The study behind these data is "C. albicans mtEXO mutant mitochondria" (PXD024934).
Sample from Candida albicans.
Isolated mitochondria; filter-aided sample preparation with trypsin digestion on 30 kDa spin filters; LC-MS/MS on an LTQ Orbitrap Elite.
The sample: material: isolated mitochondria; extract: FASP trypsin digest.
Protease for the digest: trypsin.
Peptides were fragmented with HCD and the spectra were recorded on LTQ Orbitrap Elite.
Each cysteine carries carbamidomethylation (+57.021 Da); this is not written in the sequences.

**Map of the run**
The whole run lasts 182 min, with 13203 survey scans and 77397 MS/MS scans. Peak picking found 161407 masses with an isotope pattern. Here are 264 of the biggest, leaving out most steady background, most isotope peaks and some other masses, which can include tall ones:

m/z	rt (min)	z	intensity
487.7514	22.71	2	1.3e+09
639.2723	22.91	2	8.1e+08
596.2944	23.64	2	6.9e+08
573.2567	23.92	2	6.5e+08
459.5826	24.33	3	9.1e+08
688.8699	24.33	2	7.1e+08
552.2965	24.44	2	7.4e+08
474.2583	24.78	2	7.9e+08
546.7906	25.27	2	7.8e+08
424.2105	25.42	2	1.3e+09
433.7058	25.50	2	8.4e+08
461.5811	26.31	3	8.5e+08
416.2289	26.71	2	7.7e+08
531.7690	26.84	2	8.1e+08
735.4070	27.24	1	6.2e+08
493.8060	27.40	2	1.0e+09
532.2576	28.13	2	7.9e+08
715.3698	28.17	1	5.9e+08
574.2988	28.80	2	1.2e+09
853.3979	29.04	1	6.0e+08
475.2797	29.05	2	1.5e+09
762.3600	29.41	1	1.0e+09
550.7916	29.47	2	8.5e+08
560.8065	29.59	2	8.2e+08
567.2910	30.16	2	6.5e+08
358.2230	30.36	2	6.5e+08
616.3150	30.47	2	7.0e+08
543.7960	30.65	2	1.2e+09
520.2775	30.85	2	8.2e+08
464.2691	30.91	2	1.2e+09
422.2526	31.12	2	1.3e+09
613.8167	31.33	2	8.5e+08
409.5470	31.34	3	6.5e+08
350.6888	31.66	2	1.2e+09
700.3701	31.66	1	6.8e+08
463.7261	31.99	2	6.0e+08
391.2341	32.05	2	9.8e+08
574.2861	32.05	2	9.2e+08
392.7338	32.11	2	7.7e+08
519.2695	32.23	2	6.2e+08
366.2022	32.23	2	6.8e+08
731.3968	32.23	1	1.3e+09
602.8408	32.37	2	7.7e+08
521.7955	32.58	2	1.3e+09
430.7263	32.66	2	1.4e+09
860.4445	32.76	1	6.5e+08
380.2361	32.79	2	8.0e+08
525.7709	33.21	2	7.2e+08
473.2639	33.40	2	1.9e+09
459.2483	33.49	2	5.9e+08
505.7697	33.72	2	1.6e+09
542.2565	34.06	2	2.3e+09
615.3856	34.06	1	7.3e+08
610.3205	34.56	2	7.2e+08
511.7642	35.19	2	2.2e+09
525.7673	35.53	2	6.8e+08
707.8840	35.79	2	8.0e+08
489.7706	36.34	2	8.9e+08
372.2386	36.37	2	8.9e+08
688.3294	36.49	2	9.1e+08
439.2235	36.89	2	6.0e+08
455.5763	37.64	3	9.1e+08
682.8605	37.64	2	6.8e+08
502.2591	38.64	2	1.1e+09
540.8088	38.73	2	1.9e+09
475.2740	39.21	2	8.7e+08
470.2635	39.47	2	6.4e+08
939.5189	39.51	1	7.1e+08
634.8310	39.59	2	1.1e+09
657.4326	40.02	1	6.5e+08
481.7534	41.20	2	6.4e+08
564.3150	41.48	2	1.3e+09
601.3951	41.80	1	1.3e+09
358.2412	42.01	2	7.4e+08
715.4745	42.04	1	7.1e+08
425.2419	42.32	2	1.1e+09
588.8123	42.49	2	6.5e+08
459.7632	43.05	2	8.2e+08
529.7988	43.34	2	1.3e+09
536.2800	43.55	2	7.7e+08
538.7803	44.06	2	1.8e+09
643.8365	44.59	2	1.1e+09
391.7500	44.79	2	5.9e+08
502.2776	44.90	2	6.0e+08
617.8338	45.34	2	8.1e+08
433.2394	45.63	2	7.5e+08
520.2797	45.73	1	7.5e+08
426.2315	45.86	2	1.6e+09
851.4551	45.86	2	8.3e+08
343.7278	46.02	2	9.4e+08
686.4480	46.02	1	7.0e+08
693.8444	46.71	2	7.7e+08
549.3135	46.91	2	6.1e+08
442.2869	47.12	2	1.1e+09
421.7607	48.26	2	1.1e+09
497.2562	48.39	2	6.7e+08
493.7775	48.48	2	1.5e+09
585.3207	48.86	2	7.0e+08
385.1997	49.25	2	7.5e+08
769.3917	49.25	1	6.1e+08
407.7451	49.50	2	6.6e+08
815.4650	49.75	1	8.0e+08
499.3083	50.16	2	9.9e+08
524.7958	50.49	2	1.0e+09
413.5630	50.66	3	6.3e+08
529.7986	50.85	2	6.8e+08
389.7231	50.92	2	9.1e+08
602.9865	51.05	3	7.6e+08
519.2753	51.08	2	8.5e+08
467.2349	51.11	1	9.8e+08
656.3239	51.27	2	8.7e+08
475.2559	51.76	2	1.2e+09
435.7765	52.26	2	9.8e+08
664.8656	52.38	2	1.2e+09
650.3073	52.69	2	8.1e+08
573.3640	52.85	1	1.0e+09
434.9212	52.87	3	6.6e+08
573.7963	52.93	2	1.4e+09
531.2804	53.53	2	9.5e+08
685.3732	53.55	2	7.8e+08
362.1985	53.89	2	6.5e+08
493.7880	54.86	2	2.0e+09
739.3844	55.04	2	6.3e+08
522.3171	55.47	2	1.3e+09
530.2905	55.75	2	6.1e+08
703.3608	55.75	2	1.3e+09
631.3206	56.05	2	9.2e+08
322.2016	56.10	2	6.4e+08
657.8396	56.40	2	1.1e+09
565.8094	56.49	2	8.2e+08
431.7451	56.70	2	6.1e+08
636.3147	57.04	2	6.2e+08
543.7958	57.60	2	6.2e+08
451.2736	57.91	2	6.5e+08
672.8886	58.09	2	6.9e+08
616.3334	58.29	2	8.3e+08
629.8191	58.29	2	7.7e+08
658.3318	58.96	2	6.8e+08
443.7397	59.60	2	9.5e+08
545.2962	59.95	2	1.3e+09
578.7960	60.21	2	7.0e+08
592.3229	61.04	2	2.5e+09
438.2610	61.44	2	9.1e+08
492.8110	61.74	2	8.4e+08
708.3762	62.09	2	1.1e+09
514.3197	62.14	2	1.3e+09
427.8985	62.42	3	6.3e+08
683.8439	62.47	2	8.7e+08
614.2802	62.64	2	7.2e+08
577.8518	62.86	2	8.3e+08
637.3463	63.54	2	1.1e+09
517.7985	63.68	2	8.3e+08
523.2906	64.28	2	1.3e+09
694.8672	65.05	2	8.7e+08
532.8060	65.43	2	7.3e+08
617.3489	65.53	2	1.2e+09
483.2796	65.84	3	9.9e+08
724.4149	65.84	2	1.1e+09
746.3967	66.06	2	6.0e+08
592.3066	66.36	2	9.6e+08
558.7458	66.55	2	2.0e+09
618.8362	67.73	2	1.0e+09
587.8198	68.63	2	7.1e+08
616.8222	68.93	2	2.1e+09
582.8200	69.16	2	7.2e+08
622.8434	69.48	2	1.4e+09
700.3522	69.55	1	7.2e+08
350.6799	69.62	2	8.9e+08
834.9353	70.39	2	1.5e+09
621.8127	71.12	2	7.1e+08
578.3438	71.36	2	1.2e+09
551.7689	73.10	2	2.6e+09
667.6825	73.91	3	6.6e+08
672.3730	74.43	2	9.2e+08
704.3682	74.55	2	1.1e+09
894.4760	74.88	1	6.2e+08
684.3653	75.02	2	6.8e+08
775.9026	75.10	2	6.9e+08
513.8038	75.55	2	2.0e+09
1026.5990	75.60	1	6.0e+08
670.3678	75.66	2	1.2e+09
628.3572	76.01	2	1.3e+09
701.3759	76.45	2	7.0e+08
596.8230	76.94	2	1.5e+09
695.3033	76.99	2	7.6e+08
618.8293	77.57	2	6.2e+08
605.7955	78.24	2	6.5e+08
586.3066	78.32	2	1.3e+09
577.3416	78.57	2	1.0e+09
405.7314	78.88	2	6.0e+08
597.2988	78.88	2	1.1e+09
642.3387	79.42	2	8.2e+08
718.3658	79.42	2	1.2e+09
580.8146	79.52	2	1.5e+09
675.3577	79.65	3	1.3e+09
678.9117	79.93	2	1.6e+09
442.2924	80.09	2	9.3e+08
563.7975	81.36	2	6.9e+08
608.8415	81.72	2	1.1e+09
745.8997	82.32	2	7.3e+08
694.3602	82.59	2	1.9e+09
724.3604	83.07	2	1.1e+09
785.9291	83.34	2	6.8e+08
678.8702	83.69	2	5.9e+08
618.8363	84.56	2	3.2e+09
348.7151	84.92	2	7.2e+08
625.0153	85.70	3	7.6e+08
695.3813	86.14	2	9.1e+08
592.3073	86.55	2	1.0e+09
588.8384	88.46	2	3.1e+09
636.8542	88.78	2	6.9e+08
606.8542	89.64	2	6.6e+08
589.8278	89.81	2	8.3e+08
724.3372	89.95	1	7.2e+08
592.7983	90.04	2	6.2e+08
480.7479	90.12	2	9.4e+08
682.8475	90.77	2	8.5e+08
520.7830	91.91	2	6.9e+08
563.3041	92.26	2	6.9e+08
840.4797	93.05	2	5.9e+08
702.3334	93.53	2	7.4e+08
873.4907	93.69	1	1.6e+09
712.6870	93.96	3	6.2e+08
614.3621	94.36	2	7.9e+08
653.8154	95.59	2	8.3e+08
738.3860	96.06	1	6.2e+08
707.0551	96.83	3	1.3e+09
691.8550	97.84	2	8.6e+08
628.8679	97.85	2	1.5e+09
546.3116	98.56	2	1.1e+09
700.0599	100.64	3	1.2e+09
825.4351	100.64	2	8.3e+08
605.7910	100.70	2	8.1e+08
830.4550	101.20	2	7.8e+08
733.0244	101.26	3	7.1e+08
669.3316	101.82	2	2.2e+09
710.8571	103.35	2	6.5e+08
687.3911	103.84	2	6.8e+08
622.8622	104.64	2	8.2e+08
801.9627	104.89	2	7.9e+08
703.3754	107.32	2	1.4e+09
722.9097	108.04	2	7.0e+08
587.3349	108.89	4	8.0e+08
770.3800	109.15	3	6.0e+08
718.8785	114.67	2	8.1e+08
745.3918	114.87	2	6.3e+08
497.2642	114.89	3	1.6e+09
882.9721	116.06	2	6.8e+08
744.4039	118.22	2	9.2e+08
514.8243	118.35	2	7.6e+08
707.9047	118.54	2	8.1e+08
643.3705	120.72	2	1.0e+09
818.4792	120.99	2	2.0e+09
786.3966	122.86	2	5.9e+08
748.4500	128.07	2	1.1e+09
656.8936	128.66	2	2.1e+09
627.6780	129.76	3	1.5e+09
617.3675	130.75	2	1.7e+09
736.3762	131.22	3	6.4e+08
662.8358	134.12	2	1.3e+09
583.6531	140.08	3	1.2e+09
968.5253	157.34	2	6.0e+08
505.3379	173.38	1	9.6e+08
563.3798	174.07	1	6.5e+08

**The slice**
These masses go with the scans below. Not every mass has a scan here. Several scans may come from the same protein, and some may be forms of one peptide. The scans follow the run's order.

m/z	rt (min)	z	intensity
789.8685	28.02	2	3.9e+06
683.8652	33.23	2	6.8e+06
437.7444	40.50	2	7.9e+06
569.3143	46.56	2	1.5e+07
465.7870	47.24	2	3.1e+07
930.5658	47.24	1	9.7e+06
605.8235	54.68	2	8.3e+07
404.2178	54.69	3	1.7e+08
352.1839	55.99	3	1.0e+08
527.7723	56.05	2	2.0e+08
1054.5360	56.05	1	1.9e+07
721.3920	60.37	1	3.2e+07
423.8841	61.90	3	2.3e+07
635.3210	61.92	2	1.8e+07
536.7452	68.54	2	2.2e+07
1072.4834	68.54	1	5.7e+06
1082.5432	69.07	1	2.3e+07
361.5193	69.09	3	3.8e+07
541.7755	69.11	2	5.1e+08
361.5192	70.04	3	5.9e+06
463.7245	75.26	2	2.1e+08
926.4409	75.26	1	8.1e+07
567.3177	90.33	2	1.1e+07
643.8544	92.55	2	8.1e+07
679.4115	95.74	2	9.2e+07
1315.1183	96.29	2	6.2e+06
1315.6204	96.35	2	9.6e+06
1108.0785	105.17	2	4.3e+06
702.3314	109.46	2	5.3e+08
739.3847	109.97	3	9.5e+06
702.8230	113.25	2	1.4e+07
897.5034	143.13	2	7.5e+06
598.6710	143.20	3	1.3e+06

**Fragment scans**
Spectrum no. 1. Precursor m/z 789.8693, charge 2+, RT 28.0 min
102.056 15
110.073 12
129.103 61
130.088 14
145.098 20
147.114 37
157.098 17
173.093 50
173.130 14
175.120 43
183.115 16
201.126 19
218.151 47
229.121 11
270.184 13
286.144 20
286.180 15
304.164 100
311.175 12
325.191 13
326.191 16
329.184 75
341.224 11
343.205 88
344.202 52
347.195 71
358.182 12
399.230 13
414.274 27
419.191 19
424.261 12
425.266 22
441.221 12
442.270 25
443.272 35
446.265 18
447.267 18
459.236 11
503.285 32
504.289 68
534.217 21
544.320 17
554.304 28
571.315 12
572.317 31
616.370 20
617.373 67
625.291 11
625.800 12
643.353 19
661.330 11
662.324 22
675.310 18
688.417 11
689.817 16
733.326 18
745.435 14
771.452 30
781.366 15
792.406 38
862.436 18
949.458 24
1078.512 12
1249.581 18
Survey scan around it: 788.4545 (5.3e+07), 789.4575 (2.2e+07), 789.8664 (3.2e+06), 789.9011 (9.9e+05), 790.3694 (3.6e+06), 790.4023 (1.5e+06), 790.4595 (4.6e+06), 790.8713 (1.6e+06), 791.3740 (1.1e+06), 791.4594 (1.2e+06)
Assignments:
y(1): 175.120
y(2): 304.164
y(3): 419.191
y(4): 534.217
y(5): 662.324
y(7): 862.436
y(8): 949.458
y(9): 1078.512
y(11): 1249.581
y(11)(2+): 625.291
y(12)(2+): 689.817
y(13)(2+): 733.326
b(2): 201.126
b(2)-18: 183.115
a(2): 173.130
prec-17(2+): 781.366
imm E: 102.056
Shortlist:
#1 LSEGNESSLKDDER 0.99

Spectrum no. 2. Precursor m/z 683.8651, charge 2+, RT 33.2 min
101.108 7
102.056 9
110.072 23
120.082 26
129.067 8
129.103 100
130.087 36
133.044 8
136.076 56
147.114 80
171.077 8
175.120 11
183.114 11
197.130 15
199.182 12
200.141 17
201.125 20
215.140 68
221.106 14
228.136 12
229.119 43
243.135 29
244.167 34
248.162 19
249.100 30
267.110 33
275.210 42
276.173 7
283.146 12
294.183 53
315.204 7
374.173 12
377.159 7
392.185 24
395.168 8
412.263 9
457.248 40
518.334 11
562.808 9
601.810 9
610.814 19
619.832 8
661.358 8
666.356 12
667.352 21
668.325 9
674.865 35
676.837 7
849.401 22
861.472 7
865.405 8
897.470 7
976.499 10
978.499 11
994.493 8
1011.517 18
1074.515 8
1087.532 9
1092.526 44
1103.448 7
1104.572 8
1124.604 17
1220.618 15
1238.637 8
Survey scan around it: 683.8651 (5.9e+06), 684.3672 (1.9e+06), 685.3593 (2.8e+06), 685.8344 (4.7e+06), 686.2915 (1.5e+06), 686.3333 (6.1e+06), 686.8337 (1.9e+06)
Assignments: -
Shortlist: unknown

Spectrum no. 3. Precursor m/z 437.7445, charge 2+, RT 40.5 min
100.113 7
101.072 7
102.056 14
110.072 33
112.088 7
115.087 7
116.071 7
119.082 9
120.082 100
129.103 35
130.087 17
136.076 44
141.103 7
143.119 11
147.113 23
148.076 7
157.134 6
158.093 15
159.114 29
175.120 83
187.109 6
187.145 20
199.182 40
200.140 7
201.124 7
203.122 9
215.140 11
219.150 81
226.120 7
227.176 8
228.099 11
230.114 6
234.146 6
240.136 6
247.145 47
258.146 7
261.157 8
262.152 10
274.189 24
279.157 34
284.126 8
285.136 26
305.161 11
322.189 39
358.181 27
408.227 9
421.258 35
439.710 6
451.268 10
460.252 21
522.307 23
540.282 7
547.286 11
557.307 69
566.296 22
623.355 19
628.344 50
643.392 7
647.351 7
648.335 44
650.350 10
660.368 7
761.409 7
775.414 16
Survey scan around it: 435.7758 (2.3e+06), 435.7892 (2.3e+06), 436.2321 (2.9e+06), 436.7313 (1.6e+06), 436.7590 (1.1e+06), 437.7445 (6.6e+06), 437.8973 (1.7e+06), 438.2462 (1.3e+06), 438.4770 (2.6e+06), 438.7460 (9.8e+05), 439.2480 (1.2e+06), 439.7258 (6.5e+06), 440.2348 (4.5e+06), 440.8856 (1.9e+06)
Assignments:
y(1): 175.120
y(2): 274.189
y(4): 460.252
y(5): 557.307
y(5)(2+): 279.157
y(6): 628.344
y(7): 775.414
b(2): 247.145
y(1)-17: 158.093
y(5)-17: 540.282
a(2): 219.150
int. APG: 226.120
int. PGE: 284.126
imm E: 102.056
imm R-17: 112.088
imm F: 120.082
Shortlist:
#1 VFAPGEVR 0.99

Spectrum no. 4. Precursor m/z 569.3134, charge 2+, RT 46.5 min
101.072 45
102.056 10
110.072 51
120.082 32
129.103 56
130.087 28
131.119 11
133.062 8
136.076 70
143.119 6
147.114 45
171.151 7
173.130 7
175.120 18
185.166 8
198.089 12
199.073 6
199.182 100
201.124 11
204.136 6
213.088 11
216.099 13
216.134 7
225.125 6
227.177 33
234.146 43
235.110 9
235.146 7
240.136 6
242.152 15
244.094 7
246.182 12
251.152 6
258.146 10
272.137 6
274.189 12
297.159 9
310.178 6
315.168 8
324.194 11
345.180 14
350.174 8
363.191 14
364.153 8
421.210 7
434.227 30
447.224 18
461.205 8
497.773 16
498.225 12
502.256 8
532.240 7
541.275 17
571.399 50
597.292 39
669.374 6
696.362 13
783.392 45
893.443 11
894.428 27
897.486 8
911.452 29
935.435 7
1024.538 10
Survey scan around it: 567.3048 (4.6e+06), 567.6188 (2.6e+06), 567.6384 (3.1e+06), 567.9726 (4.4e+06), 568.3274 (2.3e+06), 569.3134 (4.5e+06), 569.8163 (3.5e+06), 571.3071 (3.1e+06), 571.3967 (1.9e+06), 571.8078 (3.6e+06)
Assignments:
y(1): 147.114
y(2): 234.146
y(3): 363.191
y(4): 434.227
y(5): 597.292
y(6): 696.362
y(7): 783.392
y(8): 911.452
y(9): 1024.538
b(2): 227.177
y(1)-18: 129.103
y(1)-17: 130.087
y(2)-18: 216.134
y(3)-18: 345.180
y(8)-18: 893.443
y(8)-17: 894.428
y(8)-18(2+): 447.224
a(2): 199.182
int. QS-18: 198.089
int. QS: 216.099
int. YA: 235.110
int. LQ: 242.152
int. QSV-18: 297.159
int. QSV: 315.168
int. SVY: 350.174
int. YAE: 364.153
int. SVYA: 421.210
imm Q: 101.072
imm E: 102.056
imm Y: 136.076
Shortlist:
#1 ILQSVYAESK 0.99

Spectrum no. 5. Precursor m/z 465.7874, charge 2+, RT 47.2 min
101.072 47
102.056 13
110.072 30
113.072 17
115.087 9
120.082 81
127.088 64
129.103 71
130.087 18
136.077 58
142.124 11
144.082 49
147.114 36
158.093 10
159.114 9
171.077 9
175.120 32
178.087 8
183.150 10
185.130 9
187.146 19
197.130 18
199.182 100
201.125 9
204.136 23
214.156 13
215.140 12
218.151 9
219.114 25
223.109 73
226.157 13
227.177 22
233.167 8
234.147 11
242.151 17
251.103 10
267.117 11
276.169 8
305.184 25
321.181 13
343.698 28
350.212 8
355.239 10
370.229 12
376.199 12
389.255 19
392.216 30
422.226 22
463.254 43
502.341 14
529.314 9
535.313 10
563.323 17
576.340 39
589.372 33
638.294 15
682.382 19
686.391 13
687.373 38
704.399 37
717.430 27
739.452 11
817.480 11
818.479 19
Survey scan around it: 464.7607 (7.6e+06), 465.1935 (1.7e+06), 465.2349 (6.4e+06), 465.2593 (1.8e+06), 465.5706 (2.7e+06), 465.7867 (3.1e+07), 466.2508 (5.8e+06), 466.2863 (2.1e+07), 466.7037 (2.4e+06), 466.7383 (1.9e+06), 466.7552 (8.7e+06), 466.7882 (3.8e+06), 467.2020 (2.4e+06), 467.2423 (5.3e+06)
Assignments:
y(1): 147.114
y(2): 204.136
y(3): 305.184
y(4): 392.216
y(5): 463.254
y(6): 576.340
y(7): 704.399
y(8): 817.480
b(2): 227.177
b(3): 355.239
y(1)-18: 129.103
y(1)-17: 130.087
y(7)-18: 686.391
y(7)-17: 687.373
y(7)-18(2+): 343.698
a(2): 199.182
imm Q: 101.072
Shortlist:
#1 LLQIASTGK 0.99

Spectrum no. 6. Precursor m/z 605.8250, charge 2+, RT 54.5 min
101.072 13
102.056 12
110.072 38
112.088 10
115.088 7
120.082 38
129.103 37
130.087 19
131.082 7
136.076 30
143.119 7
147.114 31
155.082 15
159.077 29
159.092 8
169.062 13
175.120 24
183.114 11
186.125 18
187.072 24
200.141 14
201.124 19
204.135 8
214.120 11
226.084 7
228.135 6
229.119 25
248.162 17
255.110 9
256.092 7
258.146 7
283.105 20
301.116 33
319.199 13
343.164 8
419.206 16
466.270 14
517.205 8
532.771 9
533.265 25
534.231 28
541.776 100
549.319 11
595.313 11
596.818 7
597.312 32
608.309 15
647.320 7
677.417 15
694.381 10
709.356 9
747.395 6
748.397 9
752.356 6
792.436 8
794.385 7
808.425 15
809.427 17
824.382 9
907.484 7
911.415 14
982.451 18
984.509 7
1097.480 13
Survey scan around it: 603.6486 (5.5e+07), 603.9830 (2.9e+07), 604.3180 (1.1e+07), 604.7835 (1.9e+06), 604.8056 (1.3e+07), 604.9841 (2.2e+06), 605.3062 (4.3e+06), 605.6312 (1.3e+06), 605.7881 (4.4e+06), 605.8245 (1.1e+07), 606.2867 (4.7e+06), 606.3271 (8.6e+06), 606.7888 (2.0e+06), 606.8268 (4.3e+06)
Assignments:
y(1): 147.114
y(5): 677.417
y(6): 792.436
y(7): 907.484
b(3): 419.206
b(4): 534.231
b(5): 647.320
b(6): 794.385
b(8)(2+): 532.771
y(1)-18: 129.103
y(1)-17: 130.087
b(4)-17: 517.205
prec-18(2+): 596.818
prec-17(2+): 597.312
imm R-17: 112.088
imm F: 120.082
Shortlist:
#1 RFDDLFNRK 0.99
Probably mixed in: LDASDEEIYR, 2+, precursor 605.79. Ions: y(1) 175.120, b(2) 229.119, y(5) 709.356, y(6) 824.382, y(7) 911.415, y(8) 982.451, y(9) 1097.480

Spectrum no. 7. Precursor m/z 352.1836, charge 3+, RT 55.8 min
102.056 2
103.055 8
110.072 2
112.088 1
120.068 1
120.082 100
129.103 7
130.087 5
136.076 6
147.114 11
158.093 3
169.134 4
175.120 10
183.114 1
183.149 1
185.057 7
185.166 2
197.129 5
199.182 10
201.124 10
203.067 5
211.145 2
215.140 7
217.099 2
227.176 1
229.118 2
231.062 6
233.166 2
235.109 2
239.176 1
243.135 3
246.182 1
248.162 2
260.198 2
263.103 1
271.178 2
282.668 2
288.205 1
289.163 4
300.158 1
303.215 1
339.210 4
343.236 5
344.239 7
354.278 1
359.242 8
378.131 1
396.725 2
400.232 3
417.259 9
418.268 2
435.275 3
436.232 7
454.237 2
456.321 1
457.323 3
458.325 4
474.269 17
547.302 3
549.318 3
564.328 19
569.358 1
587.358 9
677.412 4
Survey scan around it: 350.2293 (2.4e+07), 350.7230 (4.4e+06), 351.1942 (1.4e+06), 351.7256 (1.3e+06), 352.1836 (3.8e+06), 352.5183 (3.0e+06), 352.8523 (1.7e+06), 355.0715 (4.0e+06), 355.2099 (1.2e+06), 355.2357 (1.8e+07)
Relative to scan 6, this peptide measures about 156.11 Da lighter. Recurring here: scan 6's y(1) and y(5). Shifted by that mass: scan 6's b(3) to 263.103 (b(2) here), b(4) to 378.131 (b(3) here).
Assignments:
y(1): 147.114
y(2): 303.215
y(3): 417.259
y(4): 564.328
y(4)(2+): 282.668
y(5): 677.412
y(5)(2+): 339.210
y(6)(2+): 396.725
y(7)(2+): 454.237
b(2): 263.103
b(3): 378.131
y(1)-18: 129.103
y(1)-17: 130.087
y(3)-17: 400.232
y(4)-17: 547.302
a(2): 235.109
int. DL-28: 201.124
int. DD-28: 203.067
int. DL: 229.118
int. DD: 231.062
imm R-17: 112.088
imm F: 120.082
Shortlist:
#1 FDDLFNRK 0.99

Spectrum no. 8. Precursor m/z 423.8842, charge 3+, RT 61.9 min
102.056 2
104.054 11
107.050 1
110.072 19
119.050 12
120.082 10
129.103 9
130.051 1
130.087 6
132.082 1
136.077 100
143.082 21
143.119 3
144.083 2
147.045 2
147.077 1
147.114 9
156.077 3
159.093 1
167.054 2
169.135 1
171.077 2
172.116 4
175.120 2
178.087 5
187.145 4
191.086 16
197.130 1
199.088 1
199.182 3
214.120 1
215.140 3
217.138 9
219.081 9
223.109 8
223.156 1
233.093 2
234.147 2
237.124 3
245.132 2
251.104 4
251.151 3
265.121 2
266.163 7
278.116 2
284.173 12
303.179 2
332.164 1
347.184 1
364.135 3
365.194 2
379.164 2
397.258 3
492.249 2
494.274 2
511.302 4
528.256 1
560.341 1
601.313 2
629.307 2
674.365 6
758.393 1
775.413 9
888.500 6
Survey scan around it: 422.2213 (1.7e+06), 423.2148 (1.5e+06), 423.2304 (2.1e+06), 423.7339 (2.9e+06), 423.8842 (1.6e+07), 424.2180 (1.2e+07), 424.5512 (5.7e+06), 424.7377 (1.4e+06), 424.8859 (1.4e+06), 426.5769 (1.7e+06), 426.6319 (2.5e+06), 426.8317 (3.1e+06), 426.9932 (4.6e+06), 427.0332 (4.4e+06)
Assignments:
y(1): 147.114
y(2): 284.173
y(3): 397.258
y(4): 511.302
y(5): 674.365
y(6): 775.413
y(7): 888.500
b(2): 251.104
y(1)-18: 129.103
y(1)-17: 130.087
y(2)-18: 266.163
y(4)-17: 494.274
y(6)-17: 758.393
b(2)-18: 233.093
b(3)-18: 364.135
a(2): 223.109
int. LT-28: 187.145
int. SM-28: 191.086
int. LT-18: 197.130
int. LT: 215.140
int. ML-28: 217.138
int. SM: 219.081
int. LH-28: 223.156
int. TY-28: 237.124
int. ML: 245.132
int. LH: 251.151
int. TY: 265.121
int. YN: 278.116
int. SML: 332.164
int. NLH: 365.194
int. TYN: 379.164
int. LTYN: 492.249
int. YNLH: 528.256
imm M: 104.054
imm H: 110.072
imm Y: 136.077
Shortlist:
#1 YSMLTYNLHK 0.99

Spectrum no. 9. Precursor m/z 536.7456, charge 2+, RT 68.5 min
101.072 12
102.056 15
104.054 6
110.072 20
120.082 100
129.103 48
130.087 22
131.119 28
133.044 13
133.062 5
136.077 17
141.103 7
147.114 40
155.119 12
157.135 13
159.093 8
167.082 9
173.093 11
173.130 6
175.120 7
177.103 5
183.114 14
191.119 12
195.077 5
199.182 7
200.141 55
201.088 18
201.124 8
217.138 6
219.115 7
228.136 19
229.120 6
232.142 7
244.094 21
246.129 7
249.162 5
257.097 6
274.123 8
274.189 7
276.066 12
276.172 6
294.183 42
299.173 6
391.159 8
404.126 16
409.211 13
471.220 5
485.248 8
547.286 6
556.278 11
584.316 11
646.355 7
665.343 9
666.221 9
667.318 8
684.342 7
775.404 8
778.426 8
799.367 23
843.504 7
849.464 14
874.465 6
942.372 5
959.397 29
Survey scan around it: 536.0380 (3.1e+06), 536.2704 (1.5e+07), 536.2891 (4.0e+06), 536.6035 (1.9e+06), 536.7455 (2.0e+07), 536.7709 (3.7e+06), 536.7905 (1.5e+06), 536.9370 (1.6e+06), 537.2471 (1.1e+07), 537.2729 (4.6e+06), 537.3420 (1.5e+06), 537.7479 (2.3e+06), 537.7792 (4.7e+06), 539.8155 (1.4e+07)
Assignments:
y(1): 147.114
y(2): 294.183
y(3): 409.211
y(4): 556.278
y(5): 684.342
y(6): 799.367
y(7): 959.397
b(2): 274.123
y(1)-18: 129.103
y(1)-17: 130.087
y(2)-18: 276.172
y(5)-17: 667.318
y(7)-17: 942.372
a(2): 246.129
int. CDQ: 404.126
imm Q: 101.072
imm F: 120.082
imm C(cam): 133.044
Shortlist:
#1 ICDQFDFK 0.99

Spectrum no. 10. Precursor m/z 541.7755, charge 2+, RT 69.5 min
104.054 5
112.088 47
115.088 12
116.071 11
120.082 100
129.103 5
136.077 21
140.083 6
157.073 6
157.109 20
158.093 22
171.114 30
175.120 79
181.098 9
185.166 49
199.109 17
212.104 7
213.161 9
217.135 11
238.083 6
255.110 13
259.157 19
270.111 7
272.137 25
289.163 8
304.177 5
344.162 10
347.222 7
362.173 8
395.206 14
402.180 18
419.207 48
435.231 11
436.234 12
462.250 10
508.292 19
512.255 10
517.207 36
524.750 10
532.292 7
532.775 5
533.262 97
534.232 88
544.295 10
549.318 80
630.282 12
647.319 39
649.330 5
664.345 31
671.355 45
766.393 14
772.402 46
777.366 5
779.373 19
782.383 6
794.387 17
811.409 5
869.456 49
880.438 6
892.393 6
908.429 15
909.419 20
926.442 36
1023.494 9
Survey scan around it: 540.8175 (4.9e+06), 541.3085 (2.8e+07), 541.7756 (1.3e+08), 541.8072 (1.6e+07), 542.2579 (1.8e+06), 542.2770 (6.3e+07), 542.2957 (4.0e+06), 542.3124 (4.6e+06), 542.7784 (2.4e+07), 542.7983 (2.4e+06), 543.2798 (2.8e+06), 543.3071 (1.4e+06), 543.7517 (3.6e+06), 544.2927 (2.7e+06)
Compared with scan 6, this peptide measures about 128.10 Da lighter. The peaks in common include that scan's b(3), b(4), b(5) and b(6). Shifted by that mass: scan 6's y(5) to 549.318 (y(4) here), y(6) to 664.345 (y(5) here), y(7) to 779.373 (y(6) here).
Assignments:
y(1): 175.120
y(2): 289.163
y(3): 436.234
y(4): 549.318
y(5): 664.345
y(6): 779.373
y(7): 926.442
b(2): 304.177
b(3): 419.207
b(4): 534.232
b(5): 647.319
b(6): 794.387
b(7): 908.429
y(1)-18: 157.109
y(1)-17: 158.093
y(2)-17: 272.137
y(4)-17: 532.292
y(7)-17: 909.419
b(3)-17: 402.180
b(4)-17: 517.207
b(6)-17: 777.366
a(6): 766.393
a(7): 880.438
prec-18(2+): 532.775
prec-17(2+): 533.262
imm R-17: 112.088
imm F: 120.082
Shortlist:
#1 RFDDLFNR 0.99

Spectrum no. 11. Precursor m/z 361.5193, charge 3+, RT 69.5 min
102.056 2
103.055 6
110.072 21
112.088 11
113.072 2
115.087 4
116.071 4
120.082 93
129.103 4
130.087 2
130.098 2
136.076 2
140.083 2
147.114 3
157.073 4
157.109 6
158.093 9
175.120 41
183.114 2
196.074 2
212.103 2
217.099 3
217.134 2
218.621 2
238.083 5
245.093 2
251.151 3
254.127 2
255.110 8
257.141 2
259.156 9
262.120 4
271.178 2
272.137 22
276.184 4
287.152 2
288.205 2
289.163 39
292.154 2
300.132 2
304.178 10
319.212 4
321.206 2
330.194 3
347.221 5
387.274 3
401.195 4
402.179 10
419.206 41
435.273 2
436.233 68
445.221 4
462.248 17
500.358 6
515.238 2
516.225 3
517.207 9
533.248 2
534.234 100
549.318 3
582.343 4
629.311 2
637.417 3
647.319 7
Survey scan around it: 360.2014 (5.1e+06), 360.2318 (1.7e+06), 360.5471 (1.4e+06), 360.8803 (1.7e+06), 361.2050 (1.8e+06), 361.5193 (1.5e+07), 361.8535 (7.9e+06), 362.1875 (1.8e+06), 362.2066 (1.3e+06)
Same neutral mass as scan 10, in a different charge state and at about the same time. The peaks in common include scan 10's b(2), b(3), b(4), b(5), y(1), y(2), y(3) and y(4).
Assignments:
y(1): 175.120
y(2): 289.163
y(3): 436.233
y(3)(2+): 218.621
y(4): 549.318
b(2): 304.178
b(3): 419.206
b(4): 534.234
b(5): 647.319
y(1)-18: 157.109
y(1)-17: 158.093
y(2)-17: 272.137
b(2)-17: 287.152
b(3)-18: 401.195
b(3)-17: 402.179
b(4)-18: 516.225
b(4)-17: 517.207
b(5)-18: 629.311
a(2): 276.184
int. FN: 262.120
imm R-17: 112.088
imm F: 120.082
Shortlist:
#1 RFDDLFNR 0.99

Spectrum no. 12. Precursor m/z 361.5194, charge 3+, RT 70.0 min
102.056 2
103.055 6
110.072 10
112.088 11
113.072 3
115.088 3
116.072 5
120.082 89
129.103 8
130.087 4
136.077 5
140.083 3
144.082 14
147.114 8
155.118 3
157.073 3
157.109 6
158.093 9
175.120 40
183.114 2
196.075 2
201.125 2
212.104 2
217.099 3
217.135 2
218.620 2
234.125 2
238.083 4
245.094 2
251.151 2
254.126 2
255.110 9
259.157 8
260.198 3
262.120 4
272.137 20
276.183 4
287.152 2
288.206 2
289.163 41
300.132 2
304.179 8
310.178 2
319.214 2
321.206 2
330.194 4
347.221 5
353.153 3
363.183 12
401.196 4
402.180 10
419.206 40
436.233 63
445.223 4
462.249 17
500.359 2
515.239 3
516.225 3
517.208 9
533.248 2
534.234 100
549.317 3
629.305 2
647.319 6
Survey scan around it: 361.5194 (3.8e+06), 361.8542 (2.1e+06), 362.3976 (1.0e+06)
The same neutral mass as scan 10, in a different charge state. Shared peaks include that scan's b(2), b(3), b(4), b(5), y(1), y(2), y(3) and y(4).
Assignments:
y(1): 175.120
y(2): 289.163
y(3): 436.233
y(3)(2+): 218.620
y(4): 549.317
b(2): 304.179
b(3): 419.206
b(4): 534.234
b(5): 647.319
y(1)-18: 157.109
y(1)-17: 158.093
y(2)-17: 272.137
b(2)-17: 287.152
b(2)-17(2+): 144.082
b(3)-18: 401.196
b(3)-17: 402.180
b(4)-18: 516.225
b(4)-17: 517.208
b(5)-18: 629.305
a(2): 276.183
int. FN-28: 234.125
int. FN: 262.120
imm R-17: 112.088
imm F: 120.082
Shortlist:
#1 RFDDLFNR 0.99

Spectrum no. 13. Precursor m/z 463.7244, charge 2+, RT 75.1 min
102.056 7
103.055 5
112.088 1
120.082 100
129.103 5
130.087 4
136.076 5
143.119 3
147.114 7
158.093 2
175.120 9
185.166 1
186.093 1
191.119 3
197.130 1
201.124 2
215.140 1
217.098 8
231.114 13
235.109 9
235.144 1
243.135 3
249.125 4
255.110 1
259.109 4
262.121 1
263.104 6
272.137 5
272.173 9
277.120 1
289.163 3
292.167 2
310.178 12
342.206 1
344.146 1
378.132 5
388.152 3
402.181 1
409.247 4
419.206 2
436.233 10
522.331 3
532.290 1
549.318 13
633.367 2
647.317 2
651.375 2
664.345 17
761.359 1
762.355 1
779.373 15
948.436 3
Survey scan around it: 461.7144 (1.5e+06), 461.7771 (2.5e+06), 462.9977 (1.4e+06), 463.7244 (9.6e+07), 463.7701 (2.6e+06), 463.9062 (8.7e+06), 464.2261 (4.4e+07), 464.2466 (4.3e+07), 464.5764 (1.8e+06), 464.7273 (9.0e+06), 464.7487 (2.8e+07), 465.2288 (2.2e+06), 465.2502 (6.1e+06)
Compared with scan 7, this peptide measures about 128.09 Da lighter. Recurring here: that scan's b(2) and b(3). Shifted by that mass: scan 7's y(2) to 175.120 (y(1) here), y(3) to 289.163 (y(2) here), y(4) to 436.233 (y(3) here), y(5) to 549.318 (y(4) here).
Assignments:
y(1): 175.120
y(2): 289.163
y(3): 436.233
y(4): 549.318
y(5): 664.345
y(6): 779.373
b(2): 263.104
b(3): 378.132
y(1)-17: 158.093
y(2)-17: 272.137
y(3)-17: 419.206
y(4)-17: 532.290
y(5)-17: 647.317
y(6)-18: 761.359
a(2): 235.109
int. FN: 262.121
int. DDL: 344.146
imm R-17: 112.088
imm F: 120.082
Shortlist:
#1 FDDLFNR 0.99

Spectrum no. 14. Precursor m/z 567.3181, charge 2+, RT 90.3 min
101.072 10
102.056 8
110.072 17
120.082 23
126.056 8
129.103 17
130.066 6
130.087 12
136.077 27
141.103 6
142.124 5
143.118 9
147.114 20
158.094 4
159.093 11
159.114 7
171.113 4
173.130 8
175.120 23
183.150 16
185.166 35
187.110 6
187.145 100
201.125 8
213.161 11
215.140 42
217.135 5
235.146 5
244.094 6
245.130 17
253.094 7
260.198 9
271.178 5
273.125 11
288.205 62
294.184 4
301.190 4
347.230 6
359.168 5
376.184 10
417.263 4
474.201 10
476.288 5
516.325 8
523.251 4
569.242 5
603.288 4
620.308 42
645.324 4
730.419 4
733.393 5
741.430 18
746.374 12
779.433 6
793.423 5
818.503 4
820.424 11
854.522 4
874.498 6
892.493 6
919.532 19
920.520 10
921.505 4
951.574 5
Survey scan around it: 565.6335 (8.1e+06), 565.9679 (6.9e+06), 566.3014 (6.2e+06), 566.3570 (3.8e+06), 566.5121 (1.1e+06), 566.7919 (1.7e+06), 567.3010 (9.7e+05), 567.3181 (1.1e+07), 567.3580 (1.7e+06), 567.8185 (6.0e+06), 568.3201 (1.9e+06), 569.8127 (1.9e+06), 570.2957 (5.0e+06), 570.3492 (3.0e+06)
Assignments:
y(1): 147.114
y(3): 376.184
y(4): 523.251
y(5): 620.308
y(6): 733.393
y(7): 820.424
b(2): 215.140
y(1)-18: 129.103
y(1)-17: 130.087
y(5)-17: 603.288
a(2): 187.145
int. PFND: 474.201
imm F: 120.082
Shortlist:
#1 TIVSLPFNDK 0.99

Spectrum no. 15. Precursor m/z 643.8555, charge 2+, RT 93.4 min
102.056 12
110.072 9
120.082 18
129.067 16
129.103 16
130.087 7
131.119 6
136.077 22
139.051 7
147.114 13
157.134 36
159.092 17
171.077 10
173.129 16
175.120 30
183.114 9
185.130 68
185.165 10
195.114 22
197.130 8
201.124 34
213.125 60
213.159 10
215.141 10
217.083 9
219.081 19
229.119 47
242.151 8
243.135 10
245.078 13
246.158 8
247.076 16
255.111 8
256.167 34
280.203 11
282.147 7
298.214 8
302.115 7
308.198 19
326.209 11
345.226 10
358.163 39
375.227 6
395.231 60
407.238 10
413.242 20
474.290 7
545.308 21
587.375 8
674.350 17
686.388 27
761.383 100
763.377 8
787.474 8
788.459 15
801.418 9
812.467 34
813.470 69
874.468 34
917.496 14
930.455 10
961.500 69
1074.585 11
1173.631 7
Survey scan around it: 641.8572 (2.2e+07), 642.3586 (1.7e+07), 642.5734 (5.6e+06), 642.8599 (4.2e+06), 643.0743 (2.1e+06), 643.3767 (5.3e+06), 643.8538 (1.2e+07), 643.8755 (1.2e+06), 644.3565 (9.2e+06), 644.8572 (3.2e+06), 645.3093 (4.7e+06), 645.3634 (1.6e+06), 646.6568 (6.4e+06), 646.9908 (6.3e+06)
Assignments: -
Shortlist: no peptide assigned

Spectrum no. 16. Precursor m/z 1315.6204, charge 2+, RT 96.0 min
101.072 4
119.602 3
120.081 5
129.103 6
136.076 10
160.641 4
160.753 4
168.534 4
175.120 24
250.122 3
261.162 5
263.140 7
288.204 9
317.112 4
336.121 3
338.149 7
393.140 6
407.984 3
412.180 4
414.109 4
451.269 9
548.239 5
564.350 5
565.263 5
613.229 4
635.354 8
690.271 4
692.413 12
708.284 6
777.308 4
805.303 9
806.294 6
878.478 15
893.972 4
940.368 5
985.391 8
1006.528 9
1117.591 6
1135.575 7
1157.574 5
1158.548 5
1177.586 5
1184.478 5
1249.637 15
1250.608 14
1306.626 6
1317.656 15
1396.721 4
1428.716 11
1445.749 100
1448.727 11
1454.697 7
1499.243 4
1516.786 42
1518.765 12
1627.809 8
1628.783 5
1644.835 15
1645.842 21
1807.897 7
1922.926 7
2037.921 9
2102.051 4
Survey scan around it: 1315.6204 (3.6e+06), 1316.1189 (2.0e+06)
Assignments:
y(1): 175.120
y(2): 288.204
y(3): 451.269
y(4): 564.350
y(5): 692.413
y(7): 878.478
y(8): 1006.528
y(9): 1135.575
y(10): 1249.637
y(12): 1445.749
y(13): 1516.786
y(14): 1644.835
y(15): 1807.897
b(7): 708.284
b(9): 985.391
b(11): 1184.478
y(12)-17: 1428.716
y(14)-17: 1627.809
b(5)-18: 412.180
b(7)-18: 690.271
b(8)-17: 805.303
int. GSDG: 317.112
int. DGY: 336.121
int. YDN: 393.140
imm Q: 101.072
imm Y: 136.076
y(14) M+1: 1645.842
Shortlist:
#1 LGSDGYDNYQAPVNEQGEQLYLR with an M+1 precursor 0.99

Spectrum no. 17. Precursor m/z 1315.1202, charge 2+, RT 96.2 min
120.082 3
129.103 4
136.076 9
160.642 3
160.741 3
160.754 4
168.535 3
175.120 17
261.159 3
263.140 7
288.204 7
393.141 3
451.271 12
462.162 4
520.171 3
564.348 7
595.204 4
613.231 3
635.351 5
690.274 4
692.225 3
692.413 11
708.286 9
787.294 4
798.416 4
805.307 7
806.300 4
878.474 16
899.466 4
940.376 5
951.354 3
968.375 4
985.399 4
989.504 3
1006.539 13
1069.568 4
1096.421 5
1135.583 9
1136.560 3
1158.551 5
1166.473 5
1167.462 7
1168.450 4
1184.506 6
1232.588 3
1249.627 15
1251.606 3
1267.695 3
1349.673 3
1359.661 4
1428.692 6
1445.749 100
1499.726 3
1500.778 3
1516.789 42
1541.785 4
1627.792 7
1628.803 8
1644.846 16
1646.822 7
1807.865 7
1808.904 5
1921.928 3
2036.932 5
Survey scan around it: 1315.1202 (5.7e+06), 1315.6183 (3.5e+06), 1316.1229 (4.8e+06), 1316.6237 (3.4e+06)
Assignments:
y(1): 175.120
y(2): 288.204
y(3): 451.271
y(4): 564.348
y(5): 692.413
y(7): 878.474
y(8): 1006.539
y(9): 1135.583
y(10): 1249.627
y(12): 1445.749
y(13): 1516.789
y(14): 1644.846
y(16): 1921.928
b(7): 708.286
b(9): 985.399
b(11): 1184.506
y(8)-17: 989.504
y(10)-17: 1232.588
b(7)-18: 690.274
b(8)-17: 805.307
b(9)-17: 968.375
b(10)-17: 1096.421
b(11)-18: 1166.473
b(11)-17: 1167.462
int. YDN: 393.141
imm Y: 136.076
Shortlist:
#1 LGSDGYDNYQAPVNEQGEQLYLR 0.99

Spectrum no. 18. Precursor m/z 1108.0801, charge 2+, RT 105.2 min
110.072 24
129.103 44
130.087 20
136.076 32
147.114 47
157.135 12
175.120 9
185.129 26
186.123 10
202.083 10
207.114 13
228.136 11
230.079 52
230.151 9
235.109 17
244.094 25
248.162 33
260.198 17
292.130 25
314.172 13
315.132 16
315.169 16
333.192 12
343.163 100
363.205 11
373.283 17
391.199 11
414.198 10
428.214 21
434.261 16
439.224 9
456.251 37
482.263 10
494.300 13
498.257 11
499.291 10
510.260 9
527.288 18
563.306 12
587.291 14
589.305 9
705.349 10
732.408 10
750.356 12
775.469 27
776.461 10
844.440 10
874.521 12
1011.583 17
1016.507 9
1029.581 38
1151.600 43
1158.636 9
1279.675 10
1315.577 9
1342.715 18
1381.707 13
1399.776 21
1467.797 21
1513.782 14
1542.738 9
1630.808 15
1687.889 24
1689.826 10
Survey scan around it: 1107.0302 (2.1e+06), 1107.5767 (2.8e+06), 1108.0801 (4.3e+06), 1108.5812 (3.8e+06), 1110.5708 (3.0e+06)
Assignments:
y(1): 147.114
y(2): 260.198
y(3): 373.283
y(7): 775.469
y(8): 874.521
y(9): 1011.583
y(10): 1158.636
y(12): 1342.715
y(13): 1399.776
y(14): 1513.782
y(16): 1687.889
y(16)(2+): 844.440
b(2): 185.129
b(3): 314.172
b(4): 428.214
b(5): 527.288
y(1)-18: 129.103
y(1)-17: 130.087
b(5)-17: 510.260
a(2): 157.135
a(5): 499.291
int. AEN: 315.132
int. ENV: 343.163
int. AENV: 414.198
imm H: 110.072
Shortlist:
#1 LAENVSSNGPSFHVSSIDLLK with an M+1 precursor 0.99

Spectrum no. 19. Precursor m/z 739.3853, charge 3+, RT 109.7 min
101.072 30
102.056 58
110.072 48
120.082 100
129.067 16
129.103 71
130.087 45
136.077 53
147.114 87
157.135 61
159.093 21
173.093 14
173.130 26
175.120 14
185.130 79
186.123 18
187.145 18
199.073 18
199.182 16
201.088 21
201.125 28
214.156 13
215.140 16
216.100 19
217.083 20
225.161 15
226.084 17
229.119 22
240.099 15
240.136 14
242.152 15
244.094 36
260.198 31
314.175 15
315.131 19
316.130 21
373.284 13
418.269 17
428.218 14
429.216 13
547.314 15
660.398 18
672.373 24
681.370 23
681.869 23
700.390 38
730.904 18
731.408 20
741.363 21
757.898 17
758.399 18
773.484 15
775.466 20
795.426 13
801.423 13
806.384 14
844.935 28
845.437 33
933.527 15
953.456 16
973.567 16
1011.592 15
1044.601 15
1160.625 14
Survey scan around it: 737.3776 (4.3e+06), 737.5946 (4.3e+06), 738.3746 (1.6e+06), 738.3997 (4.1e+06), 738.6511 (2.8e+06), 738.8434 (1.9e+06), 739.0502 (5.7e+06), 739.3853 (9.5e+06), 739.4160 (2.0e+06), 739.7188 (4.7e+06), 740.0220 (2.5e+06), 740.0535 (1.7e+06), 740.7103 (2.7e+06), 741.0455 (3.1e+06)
Assignments:
y(1): 147.114
y(2): 260.198
y(3): 373.284
y(3)(2+): 187.145
y(7): 775.466
y(9): 1011.592
y(13)(2+): 700.390
y(14)(2+): 757.898
y(15)(2+): 801.423
y(16)(2+): 844.935
b(2): 185.130
b(3): 314.175
b(4): 428.218
y(1)-18: 129.103
y(1)-17: 130.087
a(2): 157.135
int. AEN: 315.131
imm E: 102.056
imm H: 110.072
imm F: 120.082
y(14)(2+) M+1: 758.399
y(16)(2+) M+1: 845.437
Shortlist:
#1 LAENVSSN[+0.9840]GPSFHVSSIDLLK with an M+1 precursor 0.90

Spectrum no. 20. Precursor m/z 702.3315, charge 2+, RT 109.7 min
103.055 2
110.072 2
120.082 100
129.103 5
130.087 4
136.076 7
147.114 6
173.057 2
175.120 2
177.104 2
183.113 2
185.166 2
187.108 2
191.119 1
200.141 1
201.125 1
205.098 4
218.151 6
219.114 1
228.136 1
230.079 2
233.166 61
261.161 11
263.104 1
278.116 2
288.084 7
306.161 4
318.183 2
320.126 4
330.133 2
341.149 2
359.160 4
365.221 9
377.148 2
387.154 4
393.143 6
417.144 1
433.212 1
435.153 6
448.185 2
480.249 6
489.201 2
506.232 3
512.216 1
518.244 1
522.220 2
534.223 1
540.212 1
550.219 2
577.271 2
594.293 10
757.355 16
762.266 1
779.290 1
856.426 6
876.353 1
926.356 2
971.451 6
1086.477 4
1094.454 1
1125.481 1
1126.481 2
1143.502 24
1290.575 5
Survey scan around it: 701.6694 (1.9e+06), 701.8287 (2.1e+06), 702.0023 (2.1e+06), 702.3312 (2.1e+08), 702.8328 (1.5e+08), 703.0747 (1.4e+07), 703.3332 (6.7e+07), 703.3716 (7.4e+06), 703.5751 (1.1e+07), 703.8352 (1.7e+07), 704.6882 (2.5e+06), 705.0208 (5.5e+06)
Assignments:
y(1): 147.114
y(2): 218.151
y(3): 365.221
y(4): 480.249
y(5): 594.293
y(6): 757.355
y(7): 856.426
y(8): 971.451
y(9): 1086.477
y(10): 1143.502
y(11): 1290.575
b(2): 261.161
b(3): 318.183
b(4): 433.212
y(1)-18: 129.103
y(1)-17: 130.087
y(2)-18: 200.141
y(2)-17: 201.125
y(5)-17: 577.271
y(10)-18: 1125.481
y(10)-17: 1126.481
a(2): 233.166
int. GD: 173.057
int. FG-28: 177.104
int. FA-28: 191.119
int. FG: 205.098
int. FA: 219.114
int. ND: 230.079
int. DF: 263.104
int. YN: 278.116
int. GDD: 288.084
int. FGD: 320.126
int. DDV: 330.133
int. NDF: 377.148
int. GDDV: 387.154
int. YND: 393.143
int. FGDD: 435.153
int. NDFA: 448.185
int. YNDF: 540.212
imm F: 120.082
imm Y: 136.076
Shortlist:
#1 LFGDDVYNDFAK 0.99

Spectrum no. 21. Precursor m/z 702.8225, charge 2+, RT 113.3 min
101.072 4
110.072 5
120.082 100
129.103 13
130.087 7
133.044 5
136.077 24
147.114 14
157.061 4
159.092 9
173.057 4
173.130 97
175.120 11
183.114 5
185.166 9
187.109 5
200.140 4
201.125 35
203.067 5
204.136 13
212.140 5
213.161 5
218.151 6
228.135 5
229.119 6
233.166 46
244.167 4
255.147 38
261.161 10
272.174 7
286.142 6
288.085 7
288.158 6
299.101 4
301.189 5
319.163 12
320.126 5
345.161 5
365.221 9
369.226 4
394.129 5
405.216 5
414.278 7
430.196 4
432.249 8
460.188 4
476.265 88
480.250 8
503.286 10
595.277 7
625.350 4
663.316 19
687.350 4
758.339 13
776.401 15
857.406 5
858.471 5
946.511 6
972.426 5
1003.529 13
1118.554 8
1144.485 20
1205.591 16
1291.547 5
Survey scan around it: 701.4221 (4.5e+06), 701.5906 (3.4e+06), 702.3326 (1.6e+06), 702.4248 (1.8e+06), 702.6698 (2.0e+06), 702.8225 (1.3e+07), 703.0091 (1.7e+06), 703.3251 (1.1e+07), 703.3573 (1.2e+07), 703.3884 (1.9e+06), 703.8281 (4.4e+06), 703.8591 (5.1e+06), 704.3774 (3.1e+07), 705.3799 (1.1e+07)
Against scan 20, this peptide measures about 0.98 Da heavier. The peaks in common include scan 20's b(2), y(1), y(2), y(3) and y(4). Moved by the same mass: scan 20's y(5) to 595.277, y(6) to 758.339, y(7) to 857.406, y(8) to 972.426, y(10) to 1144.485.
Assignments:
y(1): 147.114
y(2): 218.151
y(3): 365.221
y(4): 480.250
y(5): 595.277
y(6): 758.339
y(7): 857.406
y(8): 972.426
y(10): 1144.485
y(11): 1291.547
b(2): 261.161
y(1)-18: 129.103
y(1)-17: 130.087
y(2)-18: 200.140
y(2)-17: 201.125
a(2): 233.166
int. GDD: 288.085
int. FGD: 320.126
int. YN[+0.9840]D: 394.129
imm F: 120.082
imm Y: 136.077
Shortlist:
#1 LFGDDVYN[+0.9840]DFAK 0.99

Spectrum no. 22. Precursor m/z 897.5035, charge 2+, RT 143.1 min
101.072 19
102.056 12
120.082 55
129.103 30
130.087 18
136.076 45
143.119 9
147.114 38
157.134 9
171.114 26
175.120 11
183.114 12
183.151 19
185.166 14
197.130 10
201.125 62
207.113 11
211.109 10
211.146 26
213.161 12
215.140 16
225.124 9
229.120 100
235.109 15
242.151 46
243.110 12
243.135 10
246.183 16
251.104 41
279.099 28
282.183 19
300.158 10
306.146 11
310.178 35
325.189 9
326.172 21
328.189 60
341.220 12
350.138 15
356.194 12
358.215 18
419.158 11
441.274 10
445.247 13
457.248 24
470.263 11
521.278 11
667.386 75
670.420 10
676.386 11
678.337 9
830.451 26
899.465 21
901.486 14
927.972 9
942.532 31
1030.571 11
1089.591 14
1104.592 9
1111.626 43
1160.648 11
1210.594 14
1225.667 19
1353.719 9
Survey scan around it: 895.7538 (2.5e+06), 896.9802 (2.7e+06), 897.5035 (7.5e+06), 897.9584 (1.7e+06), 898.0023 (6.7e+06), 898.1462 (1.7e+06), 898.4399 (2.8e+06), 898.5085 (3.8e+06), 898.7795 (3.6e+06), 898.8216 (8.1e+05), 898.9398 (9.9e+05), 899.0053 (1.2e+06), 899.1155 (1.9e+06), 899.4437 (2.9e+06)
Assignments:
y(1): 147.114
y(2): 310.178
y(3): 457.248
y(5): 667.386
y(6): 830.451
y(7): 901.486
y(9): 1111.626
y(10): 1225.667
y(11): 1353.719
b(2): 229.120
b(3): 328.189
b(4): 441.274
y(1)-18: 129.103
y(1)-17: 130.087
b(2)-18: 211.109
a(1): 102.056
a(2): 201.125
int. PL-28: 183.151
int. VL-28: 185.166
int. AY-28: 207.113
int. PL: 211.146
int. VL: 213.161
int. AY: 235.109
int. LQ: 242.151
int. QN: 243.110
int. PLA: 282.183
int. NPL: 325.189
int. VLQ: 341.220
int. LQN: 356.194
int. PIF: 358.215
int. PLAY: 445.247
int. YPIF: 521.278
imm Q: 101.072
imm F: 120.082
imm Y: 136.076
Shortlist:
#1 EVVLQNPLAYPIFYK 0.99

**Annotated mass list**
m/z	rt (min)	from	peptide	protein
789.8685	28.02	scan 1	LSEGNESSLKDDER	Peptide chain release factor 1, mitochondrial (A0A1D8PLX1)
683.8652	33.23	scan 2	unlabelled	-
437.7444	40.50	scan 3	VFAPGEVR	Peptide chain release factor 1, mitochondrial (A0A1D8PLX1)
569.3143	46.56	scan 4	ILQSVYAESK	a variant or close relative of ER membrane protein complex subunit 2 (A0A1D8PNZ8)
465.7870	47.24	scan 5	LLQIASTGK	ER membrane protein complex subunit 2 (A0A1D8PNZ8)
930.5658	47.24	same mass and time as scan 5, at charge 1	LLQIASTGK	ER membrane protein complex subunit 2 (A0A1D8PNZ8)
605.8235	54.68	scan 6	RFDDLFNRK	CSP37
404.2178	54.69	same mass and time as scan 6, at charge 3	RFDDLFNRK	CSP37
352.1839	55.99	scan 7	FDDLFNRK	CSP37
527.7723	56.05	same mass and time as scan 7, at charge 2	FDDLFNRK	CSP37
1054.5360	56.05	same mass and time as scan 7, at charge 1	FDDLFNRK	CSP37
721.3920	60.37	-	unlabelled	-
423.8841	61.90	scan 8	YSMLTYNLHK	Hydroxyacyl-thioester dehydratase (A0A1D8PLR8)
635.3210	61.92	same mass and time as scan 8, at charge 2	YSMLTYNLHK	Hydroxyacyl-thioester dehydratase (A0A1D8PLR8)
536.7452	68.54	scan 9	ICDQFDFK	ER membrane protein complex subunit 2 (A0A1D8PNZ8)
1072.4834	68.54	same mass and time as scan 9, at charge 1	ICDQFDFK	ER membrane protein complex subunit 2 (A0A1D8PNZ8)
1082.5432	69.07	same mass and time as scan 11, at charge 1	RFDDLFNR	CSP37
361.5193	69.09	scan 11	RFDDLFNR	CSP37
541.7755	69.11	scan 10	RFDDLFNR	CSP37
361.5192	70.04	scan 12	RFDDLFNR	CSP37
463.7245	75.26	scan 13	FDDLFNR	CSP37
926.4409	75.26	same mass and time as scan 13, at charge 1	FDDLFNR	CSP37
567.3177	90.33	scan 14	TIVSLPFNDK	ER membrane protein complex subunit 2 (A0A1D8PNZ8)
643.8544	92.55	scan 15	unlabelled	-
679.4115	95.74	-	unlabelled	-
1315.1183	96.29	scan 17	LGSDGYDNYQAPVNEQGEQLYLR	Hydroxyacyl-thioester dehydratase (A0A1D8PLR8)
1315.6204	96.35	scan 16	LGSDGYDNYQAPVNEQGEQLYLR with an M+1 precursor	Hydroxyacyl-thioester dehydratase (A0A1D8PLR8)
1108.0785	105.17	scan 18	LAENVSSNGPSFHVSSIDLLK with an M+1 precursor	Hydroxyacyl-thioester dehydratase (A0A1D8PLR8)
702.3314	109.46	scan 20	LFGDDVYNDFAK	CSP37
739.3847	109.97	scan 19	LAENVSSN[+0.9840]GPSFHVSSIDLLK with an M+1 precursor	Hydroxyacyl-thioester dehydratase (A0A1D8PLR8)
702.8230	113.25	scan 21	LFGDDVYN[+0.9840]DFAK	CSP37
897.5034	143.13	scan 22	EVVLQNPLAYPIFYK	ER membrane protein complex subunit 2 (A0A1D8PNZ8)
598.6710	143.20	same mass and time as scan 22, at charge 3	EVVLQNPLAYPIFYK	ER membrane protein complex subunit 2 (A0A1D8PNZ8)

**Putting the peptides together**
- Scans 1 and 3: 2 peptides of Peptide chain release factor 1, mitochondrial (CAALFM_C403750CA, A0A1D8PLX1). These scans cover residues 248-269 of its 394 residues.
- Scans 4, 5, 9, 14 and 22: 5 peptides of ER membrane protein complex subunit 2 (CAALFM_C504550WA, A0A1D8PNZ8) or of its close relatives.
- Scans 6, 7, 10, 11, 12, 13, 20 and 21: 5 peptides of 37 kDa cell surface protein (CSP37, P53707). These scans cover residues 301-321 of its 321 residues.
- Scans 8, 16, 17, 18 and 19: 3 peptides of Hydroxyacyl-thioester dehydratase (CAALFM_C403200CA, A0A1D8PLR8). These scans cover residues 72-94 and 167-197 of its 291 residues.